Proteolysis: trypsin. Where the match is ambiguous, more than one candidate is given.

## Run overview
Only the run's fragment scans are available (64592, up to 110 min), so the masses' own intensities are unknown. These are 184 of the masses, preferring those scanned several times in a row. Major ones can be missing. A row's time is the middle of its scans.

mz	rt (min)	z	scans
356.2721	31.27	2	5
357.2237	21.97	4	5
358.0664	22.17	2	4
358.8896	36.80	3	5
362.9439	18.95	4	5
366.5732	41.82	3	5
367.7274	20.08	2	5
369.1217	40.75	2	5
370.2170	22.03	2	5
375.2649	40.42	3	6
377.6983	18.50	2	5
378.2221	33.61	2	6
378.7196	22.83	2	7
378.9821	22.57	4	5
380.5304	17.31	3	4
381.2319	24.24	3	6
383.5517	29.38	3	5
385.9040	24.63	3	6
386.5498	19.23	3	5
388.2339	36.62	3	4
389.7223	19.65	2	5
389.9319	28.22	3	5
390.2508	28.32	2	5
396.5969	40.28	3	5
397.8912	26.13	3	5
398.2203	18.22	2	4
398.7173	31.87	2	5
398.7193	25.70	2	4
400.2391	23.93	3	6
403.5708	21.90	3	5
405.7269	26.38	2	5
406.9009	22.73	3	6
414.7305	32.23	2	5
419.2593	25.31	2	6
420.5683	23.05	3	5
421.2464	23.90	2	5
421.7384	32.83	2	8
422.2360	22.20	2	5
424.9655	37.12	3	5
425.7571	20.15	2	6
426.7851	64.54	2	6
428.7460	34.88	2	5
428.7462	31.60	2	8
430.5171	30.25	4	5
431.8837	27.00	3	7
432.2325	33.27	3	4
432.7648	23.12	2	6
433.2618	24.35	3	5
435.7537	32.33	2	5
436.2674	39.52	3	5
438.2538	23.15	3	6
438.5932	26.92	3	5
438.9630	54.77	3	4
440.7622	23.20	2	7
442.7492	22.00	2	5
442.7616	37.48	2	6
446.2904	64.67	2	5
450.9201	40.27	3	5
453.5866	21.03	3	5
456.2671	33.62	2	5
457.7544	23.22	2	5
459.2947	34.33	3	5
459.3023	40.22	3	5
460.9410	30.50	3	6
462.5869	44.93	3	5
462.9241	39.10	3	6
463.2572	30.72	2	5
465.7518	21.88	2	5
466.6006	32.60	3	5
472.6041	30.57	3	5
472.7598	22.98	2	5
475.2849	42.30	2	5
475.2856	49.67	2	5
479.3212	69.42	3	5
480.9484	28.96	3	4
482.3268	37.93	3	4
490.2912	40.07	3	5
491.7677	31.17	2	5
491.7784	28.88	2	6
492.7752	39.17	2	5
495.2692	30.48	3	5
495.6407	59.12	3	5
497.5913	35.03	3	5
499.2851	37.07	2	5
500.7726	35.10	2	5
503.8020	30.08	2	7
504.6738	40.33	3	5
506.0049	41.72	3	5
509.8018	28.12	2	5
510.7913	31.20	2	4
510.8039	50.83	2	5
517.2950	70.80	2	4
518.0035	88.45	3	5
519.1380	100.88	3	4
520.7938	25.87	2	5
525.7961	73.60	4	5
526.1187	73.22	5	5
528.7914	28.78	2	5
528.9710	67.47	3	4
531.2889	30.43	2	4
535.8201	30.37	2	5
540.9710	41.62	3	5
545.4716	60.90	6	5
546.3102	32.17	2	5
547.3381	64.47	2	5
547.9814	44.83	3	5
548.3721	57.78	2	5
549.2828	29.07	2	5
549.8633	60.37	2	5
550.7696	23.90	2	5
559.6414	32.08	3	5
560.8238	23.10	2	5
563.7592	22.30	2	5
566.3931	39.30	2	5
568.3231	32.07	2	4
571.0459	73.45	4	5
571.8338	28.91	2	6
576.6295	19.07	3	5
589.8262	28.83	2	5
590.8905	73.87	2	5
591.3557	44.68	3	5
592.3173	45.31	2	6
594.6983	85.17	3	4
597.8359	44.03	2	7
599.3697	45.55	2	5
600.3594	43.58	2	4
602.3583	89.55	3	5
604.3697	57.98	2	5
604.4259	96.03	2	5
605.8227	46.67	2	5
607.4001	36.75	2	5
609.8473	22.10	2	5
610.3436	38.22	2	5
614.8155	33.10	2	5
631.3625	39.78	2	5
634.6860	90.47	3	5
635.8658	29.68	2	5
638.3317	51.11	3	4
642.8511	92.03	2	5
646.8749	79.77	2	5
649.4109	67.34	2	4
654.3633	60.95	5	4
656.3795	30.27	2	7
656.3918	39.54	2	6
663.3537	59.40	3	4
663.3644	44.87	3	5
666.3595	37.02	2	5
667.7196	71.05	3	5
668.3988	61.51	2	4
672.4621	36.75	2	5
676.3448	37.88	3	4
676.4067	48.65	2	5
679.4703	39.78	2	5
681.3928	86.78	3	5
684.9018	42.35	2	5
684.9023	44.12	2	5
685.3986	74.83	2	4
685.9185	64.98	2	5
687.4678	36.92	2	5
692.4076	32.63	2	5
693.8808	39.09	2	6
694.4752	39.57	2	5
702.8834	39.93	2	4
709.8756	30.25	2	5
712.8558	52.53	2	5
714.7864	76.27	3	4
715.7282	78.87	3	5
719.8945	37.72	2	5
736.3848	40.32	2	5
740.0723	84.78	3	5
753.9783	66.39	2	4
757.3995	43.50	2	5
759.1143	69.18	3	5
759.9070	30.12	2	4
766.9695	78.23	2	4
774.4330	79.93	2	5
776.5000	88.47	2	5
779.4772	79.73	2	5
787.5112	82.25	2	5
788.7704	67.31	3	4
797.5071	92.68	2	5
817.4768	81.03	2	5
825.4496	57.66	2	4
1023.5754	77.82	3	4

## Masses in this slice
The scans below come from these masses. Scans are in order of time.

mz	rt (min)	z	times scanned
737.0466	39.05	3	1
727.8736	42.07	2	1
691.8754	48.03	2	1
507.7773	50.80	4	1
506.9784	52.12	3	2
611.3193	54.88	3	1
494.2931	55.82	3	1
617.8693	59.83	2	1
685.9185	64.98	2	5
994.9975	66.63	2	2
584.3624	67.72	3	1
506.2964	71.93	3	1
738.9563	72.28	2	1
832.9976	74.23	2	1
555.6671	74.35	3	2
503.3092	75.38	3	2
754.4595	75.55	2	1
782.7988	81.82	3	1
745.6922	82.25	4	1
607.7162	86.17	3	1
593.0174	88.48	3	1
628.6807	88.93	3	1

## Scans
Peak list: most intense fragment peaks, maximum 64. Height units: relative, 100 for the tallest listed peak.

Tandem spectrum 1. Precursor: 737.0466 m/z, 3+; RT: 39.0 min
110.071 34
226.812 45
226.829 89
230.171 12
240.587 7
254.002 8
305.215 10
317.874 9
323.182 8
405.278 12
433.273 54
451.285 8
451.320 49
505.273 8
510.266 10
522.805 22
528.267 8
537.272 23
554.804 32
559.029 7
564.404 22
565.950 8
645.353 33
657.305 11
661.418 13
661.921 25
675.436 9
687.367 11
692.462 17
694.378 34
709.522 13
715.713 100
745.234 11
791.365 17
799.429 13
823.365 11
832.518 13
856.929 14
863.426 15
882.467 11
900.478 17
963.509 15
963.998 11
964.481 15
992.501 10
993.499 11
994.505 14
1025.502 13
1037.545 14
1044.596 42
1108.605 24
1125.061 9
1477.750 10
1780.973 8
Peptide candidates:
#1 (tmtpro)-QPDAM(ox)THPDGM(ox)QIK(tmtpro) [99%]
Annotated peaks: 110.071 = H immonium; 305.215 = tag ion; 405.278 = a1; 433.273 = b1; 451.320 = y1; 522.805 = y7-CH4SO++; 554.804 = y7++; 564.404 = y2; 645.353 = b3; 657.305 = b9++; 675.436 = y3-NH3; 692.462 = y3; 715.713 = parent-CH4SO+++; 799.429 = b5-CH4SO; 823.365 = b12++; 832.518 = y5-CH4SO; 863.426 = b5; 900.478 = b6-CH4SO; 964.481 = b6; 1044.596 = y7-CH4SO; 1108.605 = y7

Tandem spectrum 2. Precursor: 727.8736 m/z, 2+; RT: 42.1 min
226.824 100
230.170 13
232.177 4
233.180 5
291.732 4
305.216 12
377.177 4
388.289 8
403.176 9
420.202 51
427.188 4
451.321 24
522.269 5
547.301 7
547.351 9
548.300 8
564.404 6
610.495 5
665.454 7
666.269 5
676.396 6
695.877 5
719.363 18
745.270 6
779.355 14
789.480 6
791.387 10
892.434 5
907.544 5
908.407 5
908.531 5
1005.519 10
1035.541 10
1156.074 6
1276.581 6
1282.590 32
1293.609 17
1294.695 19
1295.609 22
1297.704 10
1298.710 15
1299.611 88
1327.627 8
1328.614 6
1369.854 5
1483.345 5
Peptide candidates:
#1 NK(tmtpro)ELMDNMR [98%]
Annotated peaks: 305.216 = tag ion; 403.176 = y3-NH3; 420.202 = y3; 547.351 = b2; 666.269 = y5; 676.396 = b3; 719.363 = parent-NH3++; 779.355 = y6; 789.480 = b4; 908.407 = y7; 1035.541 = b6

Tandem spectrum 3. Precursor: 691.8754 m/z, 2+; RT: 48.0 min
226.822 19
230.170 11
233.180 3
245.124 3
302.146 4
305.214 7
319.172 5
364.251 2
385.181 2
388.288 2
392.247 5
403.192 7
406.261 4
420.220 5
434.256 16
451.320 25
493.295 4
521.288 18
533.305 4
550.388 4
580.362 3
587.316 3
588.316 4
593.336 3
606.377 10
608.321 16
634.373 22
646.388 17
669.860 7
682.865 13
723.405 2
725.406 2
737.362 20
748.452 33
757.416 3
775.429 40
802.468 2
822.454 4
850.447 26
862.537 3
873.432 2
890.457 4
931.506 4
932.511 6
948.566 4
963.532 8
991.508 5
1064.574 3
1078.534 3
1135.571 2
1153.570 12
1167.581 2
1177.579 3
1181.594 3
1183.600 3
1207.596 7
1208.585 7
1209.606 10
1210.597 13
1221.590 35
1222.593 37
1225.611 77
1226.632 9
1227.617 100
Peptide candidates:
#1 (tmtpro)-STDELITGSR [99%]
Annotated peaks: 245.124 = y2-NH3; 302.146 = y3-NH3; 305.214 = tag ion; 319.172 = y3; 364.251 = a1; 392.247 = b1; 403.192 = y4-NH3; 420.220 = y4; 493.295 = b2; 533.305 = y5; 608.321 = b3; 646.388 = y6; 682.865 = parent-H2O++; 737.362 = b4; 757.416 = y7-H2O; 775.429 = y7; 822.454 = a5; 850.447 = b5; 873.432 = y8-NH3; 890.457 = y8; 963.532 = b6; 991.508 = y9; 1064.574 = b7

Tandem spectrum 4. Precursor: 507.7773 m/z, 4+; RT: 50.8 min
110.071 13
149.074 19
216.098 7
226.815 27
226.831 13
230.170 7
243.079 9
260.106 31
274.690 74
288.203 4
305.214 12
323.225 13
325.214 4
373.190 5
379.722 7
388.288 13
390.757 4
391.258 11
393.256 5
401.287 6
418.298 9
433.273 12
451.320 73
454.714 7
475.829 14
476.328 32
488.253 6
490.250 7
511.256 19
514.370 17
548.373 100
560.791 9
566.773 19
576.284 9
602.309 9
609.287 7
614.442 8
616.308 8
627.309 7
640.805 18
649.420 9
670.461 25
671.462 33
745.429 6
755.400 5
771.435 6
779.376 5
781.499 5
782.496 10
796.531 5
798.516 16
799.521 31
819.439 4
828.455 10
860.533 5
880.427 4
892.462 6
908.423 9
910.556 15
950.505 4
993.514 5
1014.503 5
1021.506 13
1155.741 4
Peptide candidates:
#1 MQLNEELRHEVTPK(tmtpro) [99%]
Annotated peaks: 110.071 = H immonium; 243.079 = b2-NH3; 260.106 = b2; 274.690 = y2++; 305.214 = tag ion; 325.214 = y3++; 373.190 = b3; 451.320 = y1; 548.373 = y2; 576.284 = b9++; 640.805 = b10++; 649.420 = y3; 771.435 = y10++; 828.455 = y11++; 1014.503 = b8

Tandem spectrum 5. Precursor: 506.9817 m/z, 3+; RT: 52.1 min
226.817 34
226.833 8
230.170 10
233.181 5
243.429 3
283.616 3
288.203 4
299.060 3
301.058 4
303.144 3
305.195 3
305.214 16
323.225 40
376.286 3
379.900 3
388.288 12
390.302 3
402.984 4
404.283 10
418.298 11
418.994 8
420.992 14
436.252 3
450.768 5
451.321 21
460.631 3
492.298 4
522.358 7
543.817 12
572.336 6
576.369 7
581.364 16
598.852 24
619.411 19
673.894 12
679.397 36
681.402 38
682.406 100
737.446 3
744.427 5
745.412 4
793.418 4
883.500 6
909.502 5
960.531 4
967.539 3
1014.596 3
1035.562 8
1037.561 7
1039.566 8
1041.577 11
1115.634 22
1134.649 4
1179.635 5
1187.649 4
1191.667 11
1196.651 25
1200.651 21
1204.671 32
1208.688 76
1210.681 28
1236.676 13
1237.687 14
Peptide candidates:
#1 (tmtpro)-LYYRPAK(tmtpro) [90%]
Annotated peaks: 305.214 = tag ion; 390.302 = a1; 418.298 = b1; 450.768 = b4++; 451.321 = y1; 522.358 = y2; 581.364 = b2; 619.411 = y3; 744.427 = b3; 883.500 = b4-NH3

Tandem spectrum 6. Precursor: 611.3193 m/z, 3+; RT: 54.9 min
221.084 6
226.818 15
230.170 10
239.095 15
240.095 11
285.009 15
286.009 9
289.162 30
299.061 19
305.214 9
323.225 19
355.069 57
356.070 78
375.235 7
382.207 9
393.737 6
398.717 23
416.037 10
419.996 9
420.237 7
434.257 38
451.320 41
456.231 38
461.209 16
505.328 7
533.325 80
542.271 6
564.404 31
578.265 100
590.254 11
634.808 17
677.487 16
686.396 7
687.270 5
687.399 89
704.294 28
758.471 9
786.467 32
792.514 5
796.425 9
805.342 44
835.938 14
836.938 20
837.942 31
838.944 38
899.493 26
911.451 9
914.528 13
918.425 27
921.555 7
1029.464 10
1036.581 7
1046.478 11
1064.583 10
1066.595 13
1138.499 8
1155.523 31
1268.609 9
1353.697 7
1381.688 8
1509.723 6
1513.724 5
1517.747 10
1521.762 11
Peptide candidates:
#1 (tmtpro)-EVPGVQLTNEGDNR [99%]
Annotated peaks: 289.162 = y2; 305.214 = tag ion; 382.207 = int(PGVQ); 434.257 = b1; 461.209 = y4; 505.328 = a2; 533.325 = b2; 590.254 = y5; 687.270 = y6-NH3; 687.399 = b4; 704.294 = y6; 758.471 = a5; 786.467 = b5; 805.342 = y7; 914.528 = b6; 918.425 = y8; 1029.464 = y9-NH3; 1046.478 = y9

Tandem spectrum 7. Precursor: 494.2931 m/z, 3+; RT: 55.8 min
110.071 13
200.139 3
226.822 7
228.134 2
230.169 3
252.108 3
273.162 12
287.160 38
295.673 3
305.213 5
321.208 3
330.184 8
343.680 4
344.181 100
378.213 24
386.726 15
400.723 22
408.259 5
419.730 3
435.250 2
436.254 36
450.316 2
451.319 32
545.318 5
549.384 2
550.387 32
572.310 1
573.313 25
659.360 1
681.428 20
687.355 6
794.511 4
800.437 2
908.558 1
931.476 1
Peptide candidates:
#1 (tmtpro)-MHNLMVK(tmtpro) [99%]
Annotated peaks: 110.071 = H immonium; 200.139 = int(NL-CO); 228.134 = int(NL); 252.108 = int(HN); 287.160 = b2++; 305.213 = tag ion; 344.181 = b3++; 400.723 = b4++; 408.259 = a1; 436.254 = b1; 451.319 = y1; 545.318 = a2; 550.387 = y2; 573.313 = b2; 659.360 = a3; 681.428 = y3; 687.355 = b3; 794.511 = y4; 800.437 = b4; 908.558 = y5; 931.476 = b5

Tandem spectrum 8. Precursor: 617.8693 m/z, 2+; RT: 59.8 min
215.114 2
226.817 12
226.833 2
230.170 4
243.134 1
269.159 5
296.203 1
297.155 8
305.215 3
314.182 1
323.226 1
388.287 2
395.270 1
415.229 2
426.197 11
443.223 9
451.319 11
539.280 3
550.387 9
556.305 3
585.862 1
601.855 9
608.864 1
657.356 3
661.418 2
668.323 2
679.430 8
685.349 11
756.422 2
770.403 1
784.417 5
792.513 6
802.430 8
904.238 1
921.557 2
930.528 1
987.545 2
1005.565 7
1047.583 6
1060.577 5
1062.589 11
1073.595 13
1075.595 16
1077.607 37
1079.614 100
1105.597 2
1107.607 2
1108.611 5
Peptide candidates:
#1 AIGSNLEVK(tmtpro) [98%]
Annotated peaks: 305.215 = tag ion; 415.229 = a5; 426.197 = b5-NH3; 443.223 = b5; 451.319 = y1; 539.280 = b6-NH3; 550.387 = y2; 556.305 = b6; 608.864 = parent-H2O++; 657.356 = a7; 661.418 = y3-H2O; 668.323 = b7-NH3; 679.430 = y3; 685.349 = b7; 756.422 = a8; 784.417 = b8; 792.513 = y4

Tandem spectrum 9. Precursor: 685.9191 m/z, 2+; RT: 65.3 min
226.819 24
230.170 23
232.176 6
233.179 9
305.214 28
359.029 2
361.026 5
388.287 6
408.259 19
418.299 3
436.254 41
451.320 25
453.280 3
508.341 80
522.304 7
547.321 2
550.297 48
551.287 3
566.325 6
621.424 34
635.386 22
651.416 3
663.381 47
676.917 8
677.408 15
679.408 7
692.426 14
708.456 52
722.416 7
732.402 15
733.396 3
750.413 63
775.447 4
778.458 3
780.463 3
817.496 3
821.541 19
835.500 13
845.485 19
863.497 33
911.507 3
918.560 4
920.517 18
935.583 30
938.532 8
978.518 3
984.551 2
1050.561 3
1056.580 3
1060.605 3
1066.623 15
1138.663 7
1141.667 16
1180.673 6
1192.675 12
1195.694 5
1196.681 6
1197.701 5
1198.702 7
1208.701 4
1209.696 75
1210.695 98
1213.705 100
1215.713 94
Peptide candidates:
#1 (tmtpro)-MNLSIGK(tmtpro) [99%]
Annotated peaks: 305.214 = tag ion; 408.259 = a1; 436.254 = b1; 451.320 = y1; 508.341 = y2; 522.304 = a2; 550.297 = b2; 621.424 = y3; 635.386 = a3; 663.381 = b3; 676.917 = parent-H2O++; 677.408 = parent-NH3++; 708.456 = y4; 722.416 = a4; 732.402 = b4-H2O; 750.413 = b4; 821.541 = y5; 835.500 = a5; 845.485 = b5-H2O; 863.497 = b5; 918.560 = y6-NH3; 920.517 = b6; 935.583 = y6

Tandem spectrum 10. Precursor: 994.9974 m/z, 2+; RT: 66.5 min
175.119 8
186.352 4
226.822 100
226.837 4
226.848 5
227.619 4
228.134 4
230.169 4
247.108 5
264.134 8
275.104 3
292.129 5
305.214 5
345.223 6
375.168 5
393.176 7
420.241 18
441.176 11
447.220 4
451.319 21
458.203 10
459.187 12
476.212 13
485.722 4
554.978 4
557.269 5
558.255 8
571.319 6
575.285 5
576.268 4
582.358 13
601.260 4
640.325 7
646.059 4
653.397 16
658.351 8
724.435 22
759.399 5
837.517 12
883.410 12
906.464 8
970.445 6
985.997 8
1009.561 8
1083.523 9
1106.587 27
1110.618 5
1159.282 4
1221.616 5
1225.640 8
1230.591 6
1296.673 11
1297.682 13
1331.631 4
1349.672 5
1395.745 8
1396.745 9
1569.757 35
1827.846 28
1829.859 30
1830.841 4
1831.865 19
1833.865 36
Peptide candidates:
#1 (tmtpro)-N(deam)GYQDSLFTSPEVAR [99%]
Annotated peaks: 175.119 = y1; 305.214 = tag ion; 345.223 = y3; 420.241 = b1; 571.319 = y5; 640.325 = b3; 658.351 = y6; 759.399 = y7; 883.410 = b5; 906.464 = y8; 970.445 = b6; 985.997 = parent-H2O++; 1083.523 = b7; 1106.587 = y10; 1221.616 = y11; 1230.591 = b8; 1331.631 = b9; 1349.672 = y12; 1569.757 = y14

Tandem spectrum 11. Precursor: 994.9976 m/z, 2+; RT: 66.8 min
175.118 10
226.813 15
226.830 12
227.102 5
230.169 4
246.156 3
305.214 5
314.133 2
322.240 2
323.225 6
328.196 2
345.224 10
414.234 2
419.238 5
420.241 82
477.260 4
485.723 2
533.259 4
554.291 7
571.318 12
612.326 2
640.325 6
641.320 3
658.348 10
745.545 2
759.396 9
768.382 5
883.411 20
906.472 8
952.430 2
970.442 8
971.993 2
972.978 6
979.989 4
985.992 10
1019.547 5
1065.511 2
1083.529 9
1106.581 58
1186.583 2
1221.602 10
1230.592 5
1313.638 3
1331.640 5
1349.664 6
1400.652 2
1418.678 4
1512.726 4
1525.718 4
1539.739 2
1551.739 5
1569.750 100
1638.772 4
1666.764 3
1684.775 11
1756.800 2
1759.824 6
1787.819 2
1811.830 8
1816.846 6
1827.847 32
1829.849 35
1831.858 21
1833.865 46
The same precursor as scan 10 and at about the same time. Shared peaks include scan 10's y5, y6, y7, y8, y10, y11, y12 and y14.
Peptide candidates:
#1 (tmtpro)-N(deam)GYQDSLFTSPEVAR [99%]
Annotated peaks: 175.118 = y1; 227.102 = int(PE); 246.156 = y2; 305.214 = tag ion; 314.133 = int(SPE); 328.196 = y3-NH3; 345.224 = y3; 420.241 = b1; 477.260 = b2; 554.291 = y5-NH3; 571.318 = y5; 612.326 = a3; 640.325 = b3; 641.320 = y6-NH3; 658.348 = y6; 759.396 = y7; 768.382 = b4; 883.411 = b5; 906.472 = y8; 952.430 = b6-H2O; 970.442 = b6; 985.992 = parent-H2O++; 1019.547 = y9; 1065.511 = b7-H2O; 1083.529 = b7; 1106.581 = y10; 1221.602 = y11; 1230.592 = b8; 1313.638 = b9-H2O; 1331.640 = b9; 1349.664 = y12; 1400.652 = b10-H2O; 1418.678 = b10; 1512.726 = y13; 1551.739 = y14-H2O; 1569.750 = y14

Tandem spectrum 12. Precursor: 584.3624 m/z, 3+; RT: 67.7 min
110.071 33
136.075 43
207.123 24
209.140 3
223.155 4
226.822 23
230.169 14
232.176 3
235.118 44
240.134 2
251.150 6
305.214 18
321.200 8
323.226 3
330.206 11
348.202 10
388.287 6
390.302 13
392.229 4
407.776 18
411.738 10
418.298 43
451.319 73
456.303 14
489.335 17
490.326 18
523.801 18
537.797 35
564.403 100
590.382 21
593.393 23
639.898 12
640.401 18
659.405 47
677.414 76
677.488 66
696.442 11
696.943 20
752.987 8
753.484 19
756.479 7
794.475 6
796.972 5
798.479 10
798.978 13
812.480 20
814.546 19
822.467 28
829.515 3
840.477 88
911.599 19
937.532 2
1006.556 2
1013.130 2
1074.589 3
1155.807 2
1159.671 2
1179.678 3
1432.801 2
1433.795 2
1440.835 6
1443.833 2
Peptide candidates:
#1 (tmtpro)-IATSYPHLLK(tmtpro) [99%]
Annotated peaks: 110.071 = H immonium; 136.075 = Y immonium; 207.123 = int(PH-CO); 223.155 = int(HL-CO); 235.118 = int(PH); 251.150 = int(HL); 305.214 = tag ion; 348.202 = int(PHL); 390.302 = a1; 407.776 = y4++; 418.298 = b1; 451.319 = y1; 456.303 = y5++; 489.335 = b2; 537.797 = b7++; 564.403 = y2; 590.382 = b3; 659.405 = b4-H2O; 677.414 = b4; 677.488 = y3; 812.480 = a5; 814.546 = y4; 822.467 = b5-H2O; 840.477 = b5; 911.599 = y5; 937.532 = b6; 1074.589 = b7

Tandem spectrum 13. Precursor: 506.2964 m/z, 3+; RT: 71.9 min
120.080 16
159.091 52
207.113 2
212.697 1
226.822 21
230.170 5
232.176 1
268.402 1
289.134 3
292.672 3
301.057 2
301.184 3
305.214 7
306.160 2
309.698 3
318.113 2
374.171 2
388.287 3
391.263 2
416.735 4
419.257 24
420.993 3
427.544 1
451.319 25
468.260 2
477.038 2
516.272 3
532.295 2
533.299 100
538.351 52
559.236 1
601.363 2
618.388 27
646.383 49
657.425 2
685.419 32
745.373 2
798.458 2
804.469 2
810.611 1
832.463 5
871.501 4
Peptide candidates:
#1 (tmtpro)-NNIWFSK(tmtpro) [99%]
Annotated peaks: 120.080 = F immonium; 159.091 = W immonium; 305.214 = tag ion; 391.263 = a1; 419.257 = b1; 451.319 = y1; 516.272 = b2-NH3; 533.299 = b2; 538.351 = y2; 618.388 = a3; 646.383 = b3; 685.419 = y3; 804.469 = a4; 832.463 = b4; 871.501 = y4

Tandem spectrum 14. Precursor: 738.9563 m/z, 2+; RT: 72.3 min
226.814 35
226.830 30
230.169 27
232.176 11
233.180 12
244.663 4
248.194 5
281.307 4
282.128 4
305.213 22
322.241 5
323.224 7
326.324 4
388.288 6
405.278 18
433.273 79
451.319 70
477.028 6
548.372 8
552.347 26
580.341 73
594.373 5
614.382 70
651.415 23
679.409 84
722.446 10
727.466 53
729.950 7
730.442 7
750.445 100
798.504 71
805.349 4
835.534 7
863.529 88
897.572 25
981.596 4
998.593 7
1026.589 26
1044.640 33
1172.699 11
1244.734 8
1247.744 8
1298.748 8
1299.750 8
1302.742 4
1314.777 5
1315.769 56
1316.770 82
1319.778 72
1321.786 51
Peptide candidates:
#1 (tmtpro)-QFVALYK(tmtpro) [99%]
Annotated peaks: 305.213 = tag ion; 405.278 = a1; 433.273 = b1; 451.319 = y1; 552.347 = a2; 580.341 = b2; 614.382 = y2; 651.415 = a3; 679.409 = b3; 722.446 = a4; 727.466 = y3; 729.950 = parent-H2O++; 730.442 = parent-NH3++; 750.445 = b4; 798.504 = y4; 835.534 = a5; 863.529 = b5; 897.572 = y5; 998.593 = a6; 1026.589 = b6; 1044.640 = y6

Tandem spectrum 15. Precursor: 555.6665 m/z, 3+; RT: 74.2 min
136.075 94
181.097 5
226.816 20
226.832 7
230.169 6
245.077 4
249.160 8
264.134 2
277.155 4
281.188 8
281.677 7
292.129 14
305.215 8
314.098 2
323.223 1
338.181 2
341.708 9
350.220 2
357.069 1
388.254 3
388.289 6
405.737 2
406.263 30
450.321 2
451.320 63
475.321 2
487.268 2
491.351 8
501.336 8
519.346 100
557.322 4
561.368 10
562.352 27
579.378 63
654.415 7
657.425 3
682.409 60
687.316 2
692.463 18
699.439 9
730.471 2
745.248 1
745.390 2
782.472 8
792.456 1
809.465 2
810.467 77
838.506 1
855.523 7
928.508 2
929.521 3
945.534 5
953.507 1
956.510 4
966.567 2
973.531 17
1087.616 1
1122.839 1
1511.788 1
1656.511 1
Peptide candidates:
#1 (tmtpro)-TIYQYLQK(tmtpro) [99%]
Annotated peaks: 136.075 = Y immonium; 249.160 = int(IY-CO); 264.134 = int(YQ-CO); 277.155 = int(IY); 281.677 = y2-NH3++; 292.129 = int(YQ); 305.215 = tag ion; 406.263 = b1; 451.320 = y1; 491.351 = a2; 501.336 = b2-H2O; 519.346 = b2; 561.368 = y2-H2O; 562.352 = y2-NH3; 579.378 = y2; 654.415 = a3; 682.409 = b3; 692.463 = y3; 782.472 = a4; 792.456 = b4-H2O; 810.467 = b4; 838.506 = y4-NH3; 855.523 = y4; 945.534 = a5; 956.510 = b5-NH3; 966.567 = y5-NH3; 973.531 = b5

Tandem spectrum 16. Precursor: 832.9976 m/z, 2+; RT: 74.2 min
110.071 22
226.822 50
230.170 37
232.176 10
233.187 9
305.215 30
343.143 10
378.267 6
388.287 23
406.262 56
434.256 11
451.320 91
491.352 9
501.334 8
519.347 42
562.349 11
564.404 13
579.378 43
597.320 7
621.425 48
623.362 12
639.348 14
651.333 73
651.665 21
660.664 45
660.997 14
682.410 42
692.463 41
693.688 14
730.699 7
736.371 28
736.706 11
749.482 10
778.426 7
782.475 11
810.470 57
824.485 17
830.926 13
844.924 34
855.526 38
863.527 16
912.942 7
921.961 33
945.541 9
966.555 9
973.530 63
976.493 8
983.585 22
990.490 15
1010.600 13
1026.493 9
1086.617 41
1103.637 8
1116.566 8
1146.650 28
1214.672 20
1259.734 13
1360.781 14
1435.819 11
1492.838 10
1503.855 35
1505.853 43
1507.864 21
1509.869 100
The same neutral mass as scan 15, in a different charge state and at about the same time. Recurring here: that scan's b2, b3, b4, b5, y1, y2, y3 and y4.
Peptide candidates:
#1 (tmtpro)-TIYQYLQK(tmtpro) [99%]
Annotated peaks: 305.215 = tag ion; 378.267 = a1; 406.262 = b1; 451.320 = y1; 491.352 = a2; 501.334 = b2-H2O; 519.347 = b2; 562.349 = y2-NH3; 579.378 = y2; 682.410 = b3; 692.463 = y3; 782.475 = a4; 810.470 = b4; 824.485 = parent-NH3++; 855.526 = y4; 945.541 = a5; 966.555 = y5-NH3; 973.530 = b5; 983.585 = y5; 1086.617 = b6; 1146.650 = y6; 1214.672 = b7; 1259.734 = y7

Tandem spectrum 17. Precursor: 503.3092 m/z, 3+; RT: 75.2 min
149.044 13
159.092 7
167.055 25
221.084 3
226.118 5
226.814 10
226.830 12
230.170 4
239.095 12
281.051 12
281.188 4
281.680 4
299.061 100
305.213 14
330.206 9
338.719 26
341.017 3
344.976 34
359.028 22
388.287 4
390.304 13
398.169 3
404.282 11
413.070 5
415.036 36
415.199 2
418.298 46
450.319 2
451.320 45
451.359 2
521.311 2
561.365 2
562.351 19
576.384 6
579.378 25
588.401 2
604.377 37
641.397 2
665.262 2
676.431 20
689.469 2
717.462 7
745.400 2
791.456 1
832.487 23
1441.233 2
Peptide candidates:
#1 (tmtpro)-IWLDPQK(tmtpro) [99%]
Annotated peaks: 159.092 = W immonium; 226.118 = int(PQ); 281.680 = y2-NH3++; 305.213 = tag ion; 330.206 = y3-NH3++; 338.719 = y3++; 390.304 = a1; 415.199 = int(WLD); 418.298 = b1; 451.320 = y1; 561.365 = y2-H2O; 562.351 = y2-NH3; 576.384 = a2; 579.378 = y2; 604.377 = b2; 676.431 = y3; 689.469 = a3; 717.462 = b3; 791.456 = y4; 832.487 = b4

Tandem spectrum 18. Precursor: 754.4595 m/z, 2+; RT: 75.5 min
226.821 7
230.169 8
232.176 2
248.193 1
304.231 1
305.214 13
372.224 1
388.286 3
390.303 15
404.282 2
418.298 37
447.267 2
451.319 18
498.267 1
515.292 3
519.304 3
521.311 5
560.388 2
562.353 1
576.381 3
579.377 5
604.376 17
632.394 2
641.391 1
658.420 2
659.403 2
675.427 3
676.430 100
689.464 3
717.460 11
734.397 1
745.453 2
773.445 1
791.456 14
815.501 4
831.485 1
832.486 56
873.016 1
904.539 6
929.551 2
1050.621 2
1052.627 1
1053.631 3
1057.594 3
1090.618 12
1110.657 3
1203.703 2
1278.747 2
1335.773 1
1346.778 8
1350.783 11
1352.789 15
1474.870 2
The same neutral mass as scan 17, in a different charge state and at about the same time. Shared peaks include scan 17's b1, b2, b3, b4, y1, y2, y3 and y4.
Peptide candidates:
#1 (tmtpro)-IWLDPQK(tmtpro) [99%]
Annotated peaks: 305.214 = tag ion; 390.303 = a1; 418.298 = b1; 451.319 = y1; 562.353 = y2-NH3; 576.381 = a2; 579.377 = y2; 604.376 = b2; 658.420 = y3-H2O; 659.403 = y3-NH3; 676.430 = y3; 689.464 = a3; 717.460 = b3; 745.453 = parent-H2O++; 773.445 = y4-H2O; 791.456 = y4; 832.486 = b4; 904.539 = y5; 1057.594 = b6; 1090.618 = y6

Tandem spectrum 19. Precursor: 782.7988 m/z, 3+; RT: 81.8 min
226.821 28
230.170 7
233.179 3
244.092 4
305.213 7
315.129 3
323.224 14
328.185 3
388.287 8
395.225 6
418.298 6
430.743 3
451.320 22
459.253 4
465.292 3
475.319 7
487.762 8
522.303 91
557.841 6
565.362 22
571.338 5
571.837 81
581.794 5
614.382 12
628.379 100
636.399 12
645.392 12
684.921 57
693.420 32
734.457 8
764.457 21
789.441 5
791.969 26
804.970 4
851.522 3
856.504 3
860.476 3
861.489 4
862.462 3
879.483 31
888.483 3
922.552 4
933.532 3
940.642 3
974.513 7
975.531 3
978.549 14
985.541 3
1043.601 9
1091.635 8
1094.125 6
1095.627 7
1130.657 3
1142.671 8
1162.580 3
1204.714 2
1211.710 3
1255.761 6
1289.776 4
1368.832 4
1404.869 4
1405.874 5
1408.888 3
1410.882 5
Peptide candidates: no peptide assigned
A peptide near this m/z would explain some peaks: (tmtpro)-GIAQDAGGMGLMIAFTPHDGK(tmtpro)K(tmtpro) (4+, m/z 782.69): 451.320 = y1; 475.319 = b2; 789.441 = b5; 860.476 = b6; 940.642 = y3; 1162.580 = b10; 1289.776 = y6

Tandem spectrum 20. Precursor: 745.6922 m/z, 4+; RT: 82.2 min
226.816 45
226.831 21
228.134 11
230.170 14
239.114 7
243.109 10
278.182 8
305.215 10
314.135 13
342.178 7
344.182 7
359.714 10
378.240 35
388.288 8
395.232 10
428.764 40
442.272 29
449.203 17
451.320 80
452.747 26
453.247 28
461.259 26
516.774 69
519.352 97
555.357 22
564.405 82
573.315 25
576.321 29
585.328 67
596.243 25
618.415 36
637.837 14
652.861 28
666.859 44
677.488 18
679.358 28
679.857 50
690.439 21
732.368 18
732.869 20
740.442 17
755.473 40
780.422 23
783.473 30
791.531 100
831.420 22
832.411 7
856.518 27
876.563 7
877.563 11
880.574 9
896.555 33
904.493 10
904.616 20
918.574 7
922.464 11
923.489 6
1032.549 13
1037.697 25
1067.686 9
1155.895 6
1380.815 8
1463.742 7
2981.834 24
Peptide candidates:
#1 (tmtpro)-HIYADQIETLLNQVPGK(tmtpro)K(tmtpro) [99%]
Annotated peaks: 278.182 = b2++; 305.215 = tag ion; 342.178 = int(NQV); 344.182 = int(IET); 359.714 = b3++; 395.232 = b4++; 442.272 = b1; 451.320 = y1; 452.747 = b5++; 453.247 = b5++ iso1; 516.774 = b6++; 519.352 = y4++; 555.357 = b2; 573.315 = b7++; 637.837 = b8++; 679.358 = b9-H2O++; 679.857 = b9-NH3++; 904.493 = b5; 1032.549 = b6; 1037.697 = y4
Probable co-eluting peptide: (tmtpro)-VTLHTPTDYIGGILK(tmtpro) (3+, m/z 746.11): 564.405 = y2; 618.415 = b3; 677.488 = y3; 755.473 = b4; 791.531 = y5; 856.518 = b5; 904.616 = y6; 1067.686 = y7; 1380.815 = y10

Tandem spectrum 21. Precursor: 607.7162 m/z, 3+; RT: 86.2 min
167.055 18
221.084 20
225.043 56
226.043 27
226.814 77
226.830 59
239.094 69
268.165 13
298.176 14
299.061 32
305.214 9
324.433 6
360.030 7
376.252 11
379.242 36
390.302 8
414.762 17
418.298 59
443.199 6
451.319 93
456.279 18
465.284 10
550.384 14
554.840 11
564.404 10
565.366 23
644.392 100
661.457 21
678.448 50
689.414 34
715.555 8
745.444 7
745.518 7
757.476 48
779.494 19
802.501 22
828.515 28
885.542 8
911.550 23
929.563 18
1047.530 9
Peptide candidates:
#1 (tmtpro)-LPELATLTAGVK(tmtpro) [99%]
Annotated peaks: 305.214 = tag ion; 390.302 = a1; 418.298 = b1; 451.319 = y1; 550.384 = y2; 644.392 = b3; 678.448 = y4; 757.476 = b4; 779.494 = y5; 828.515 = b5; 911.550 = b6-H2O; 929.563 = b6

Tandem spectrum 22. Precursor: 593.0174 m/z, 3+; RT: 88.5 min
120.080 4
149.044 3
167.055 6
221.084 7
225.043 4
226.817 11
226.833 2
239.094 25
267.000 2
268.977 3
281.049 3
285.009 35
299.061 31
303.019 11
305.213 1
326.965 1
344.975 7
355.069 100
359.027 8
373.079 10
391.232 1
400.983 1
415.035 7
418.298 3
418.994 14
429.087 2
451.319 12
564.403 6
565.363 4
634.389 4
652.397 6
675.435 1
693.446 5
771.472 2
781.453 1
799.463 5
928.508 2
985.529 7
Peptide candidates:
#1 (tmtpro)-LFSFEGVELK(tmtpro) [99%]
Annotated peaks: 120.080 = F immonium; 305.213 = tag ion; 418.298 = b1; 451.319 = y1; 564.403 = y2; 565.363 = b2; 634.389 = b3-H2O; 652.397 = b3; 675.435 = y3-H2O; 693.446 = y3; 771.472 = a4; 781.453 = b4-H2O; 799.463 = b4; 928.508 = b5; 985.529 = b6

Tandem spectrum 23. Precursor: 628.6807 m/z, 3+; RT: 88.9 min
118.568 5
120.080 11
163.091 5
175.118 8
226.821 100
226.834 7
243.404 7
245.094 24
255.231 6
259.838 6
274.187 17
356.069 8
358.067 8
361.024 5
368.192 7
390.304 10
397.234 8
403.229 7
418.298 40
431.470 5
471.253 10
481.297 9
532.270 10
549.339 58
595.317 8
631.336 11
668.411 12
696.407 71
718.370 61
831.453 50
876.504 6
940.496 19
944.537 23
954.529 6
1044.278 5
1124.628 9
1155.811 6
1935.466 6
Peptide candidates:
#1 (tmtpro)-IMFPM(ox)IISVEEVR [99%]
Annotated peaks: 120.080 = F immonium; 175.118 = y1; 245.094 = int(PM(ox)); 274.187 = y2; 390.304 = a1; 403.229 = y3; 418.298 = b1; 532.270 = y4; 549.339 = b2; 631.336 = y5; 668.411 = a3; 696.407 = b3; 718.370 = y6; 831.453 = y7; 940.496 = b5; 944.537 = y8; 1124.628 = y10-CH4SO

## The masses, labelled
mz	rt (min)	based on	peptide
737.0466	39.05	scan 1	(tmtpro)-QPDAM(ox)THPDGM(ox)QIK(tmtpro)
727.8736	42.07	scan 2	NK(tmtpro)ELMDNMR
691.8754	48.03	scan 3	(tmtpro)-STDELITGSR
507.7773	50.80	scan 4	MQLNEELRHEVTPK(tmtpro)
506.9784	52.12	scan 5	(tmtpro)-LYYRPAK(tmtpro)
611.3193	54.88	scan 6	(tmtpro)-EVPGVQLTNEGDNR
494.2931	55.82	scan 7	(tmtpro)-MHNLMVK(tmtpro)
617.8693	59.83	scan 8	AIGSNLEVK(tmtpro)
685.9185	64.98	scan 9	(tmtpro)-MNLSIGK(tmtpro)
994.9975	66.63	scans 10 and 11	(tmtpro)-N(deam)GYQDSLFTSPEVAR
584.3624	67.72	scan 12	(tmtpro)-IATSYPHLLK(tmtpro)
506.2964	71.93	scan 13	(tmtpro)-NNIWFSK(tmtpro)
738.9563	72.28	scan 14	(tmtpro)-QFVALYK(tmtpro)
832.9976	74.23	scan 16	(tmtpro)-TIYQYLQK(tmtpro)
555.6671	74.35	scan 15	(tmtpro)-TIYQYLQK(tmtpro)
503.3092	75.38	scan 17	(tmtpro)-IWLDPQK(tmtpro)
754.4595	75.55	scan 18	(tmtpro)-IWLDPQK(tmtpro)
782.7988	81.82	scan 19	unassigned
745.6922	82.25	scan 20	(tmtpro)-HIYADQIETLLNQVPGK(tmtpro)K(tmtpro)
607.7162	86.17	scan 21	(tmtpro)-LPELATLTAGVK(tmtpro)
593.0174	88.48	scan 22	(tmtpro)-LFSFEGVELK(tmtpro)
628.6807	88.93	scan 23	(tmtpro)-IMFPM(ox)IISVEEVR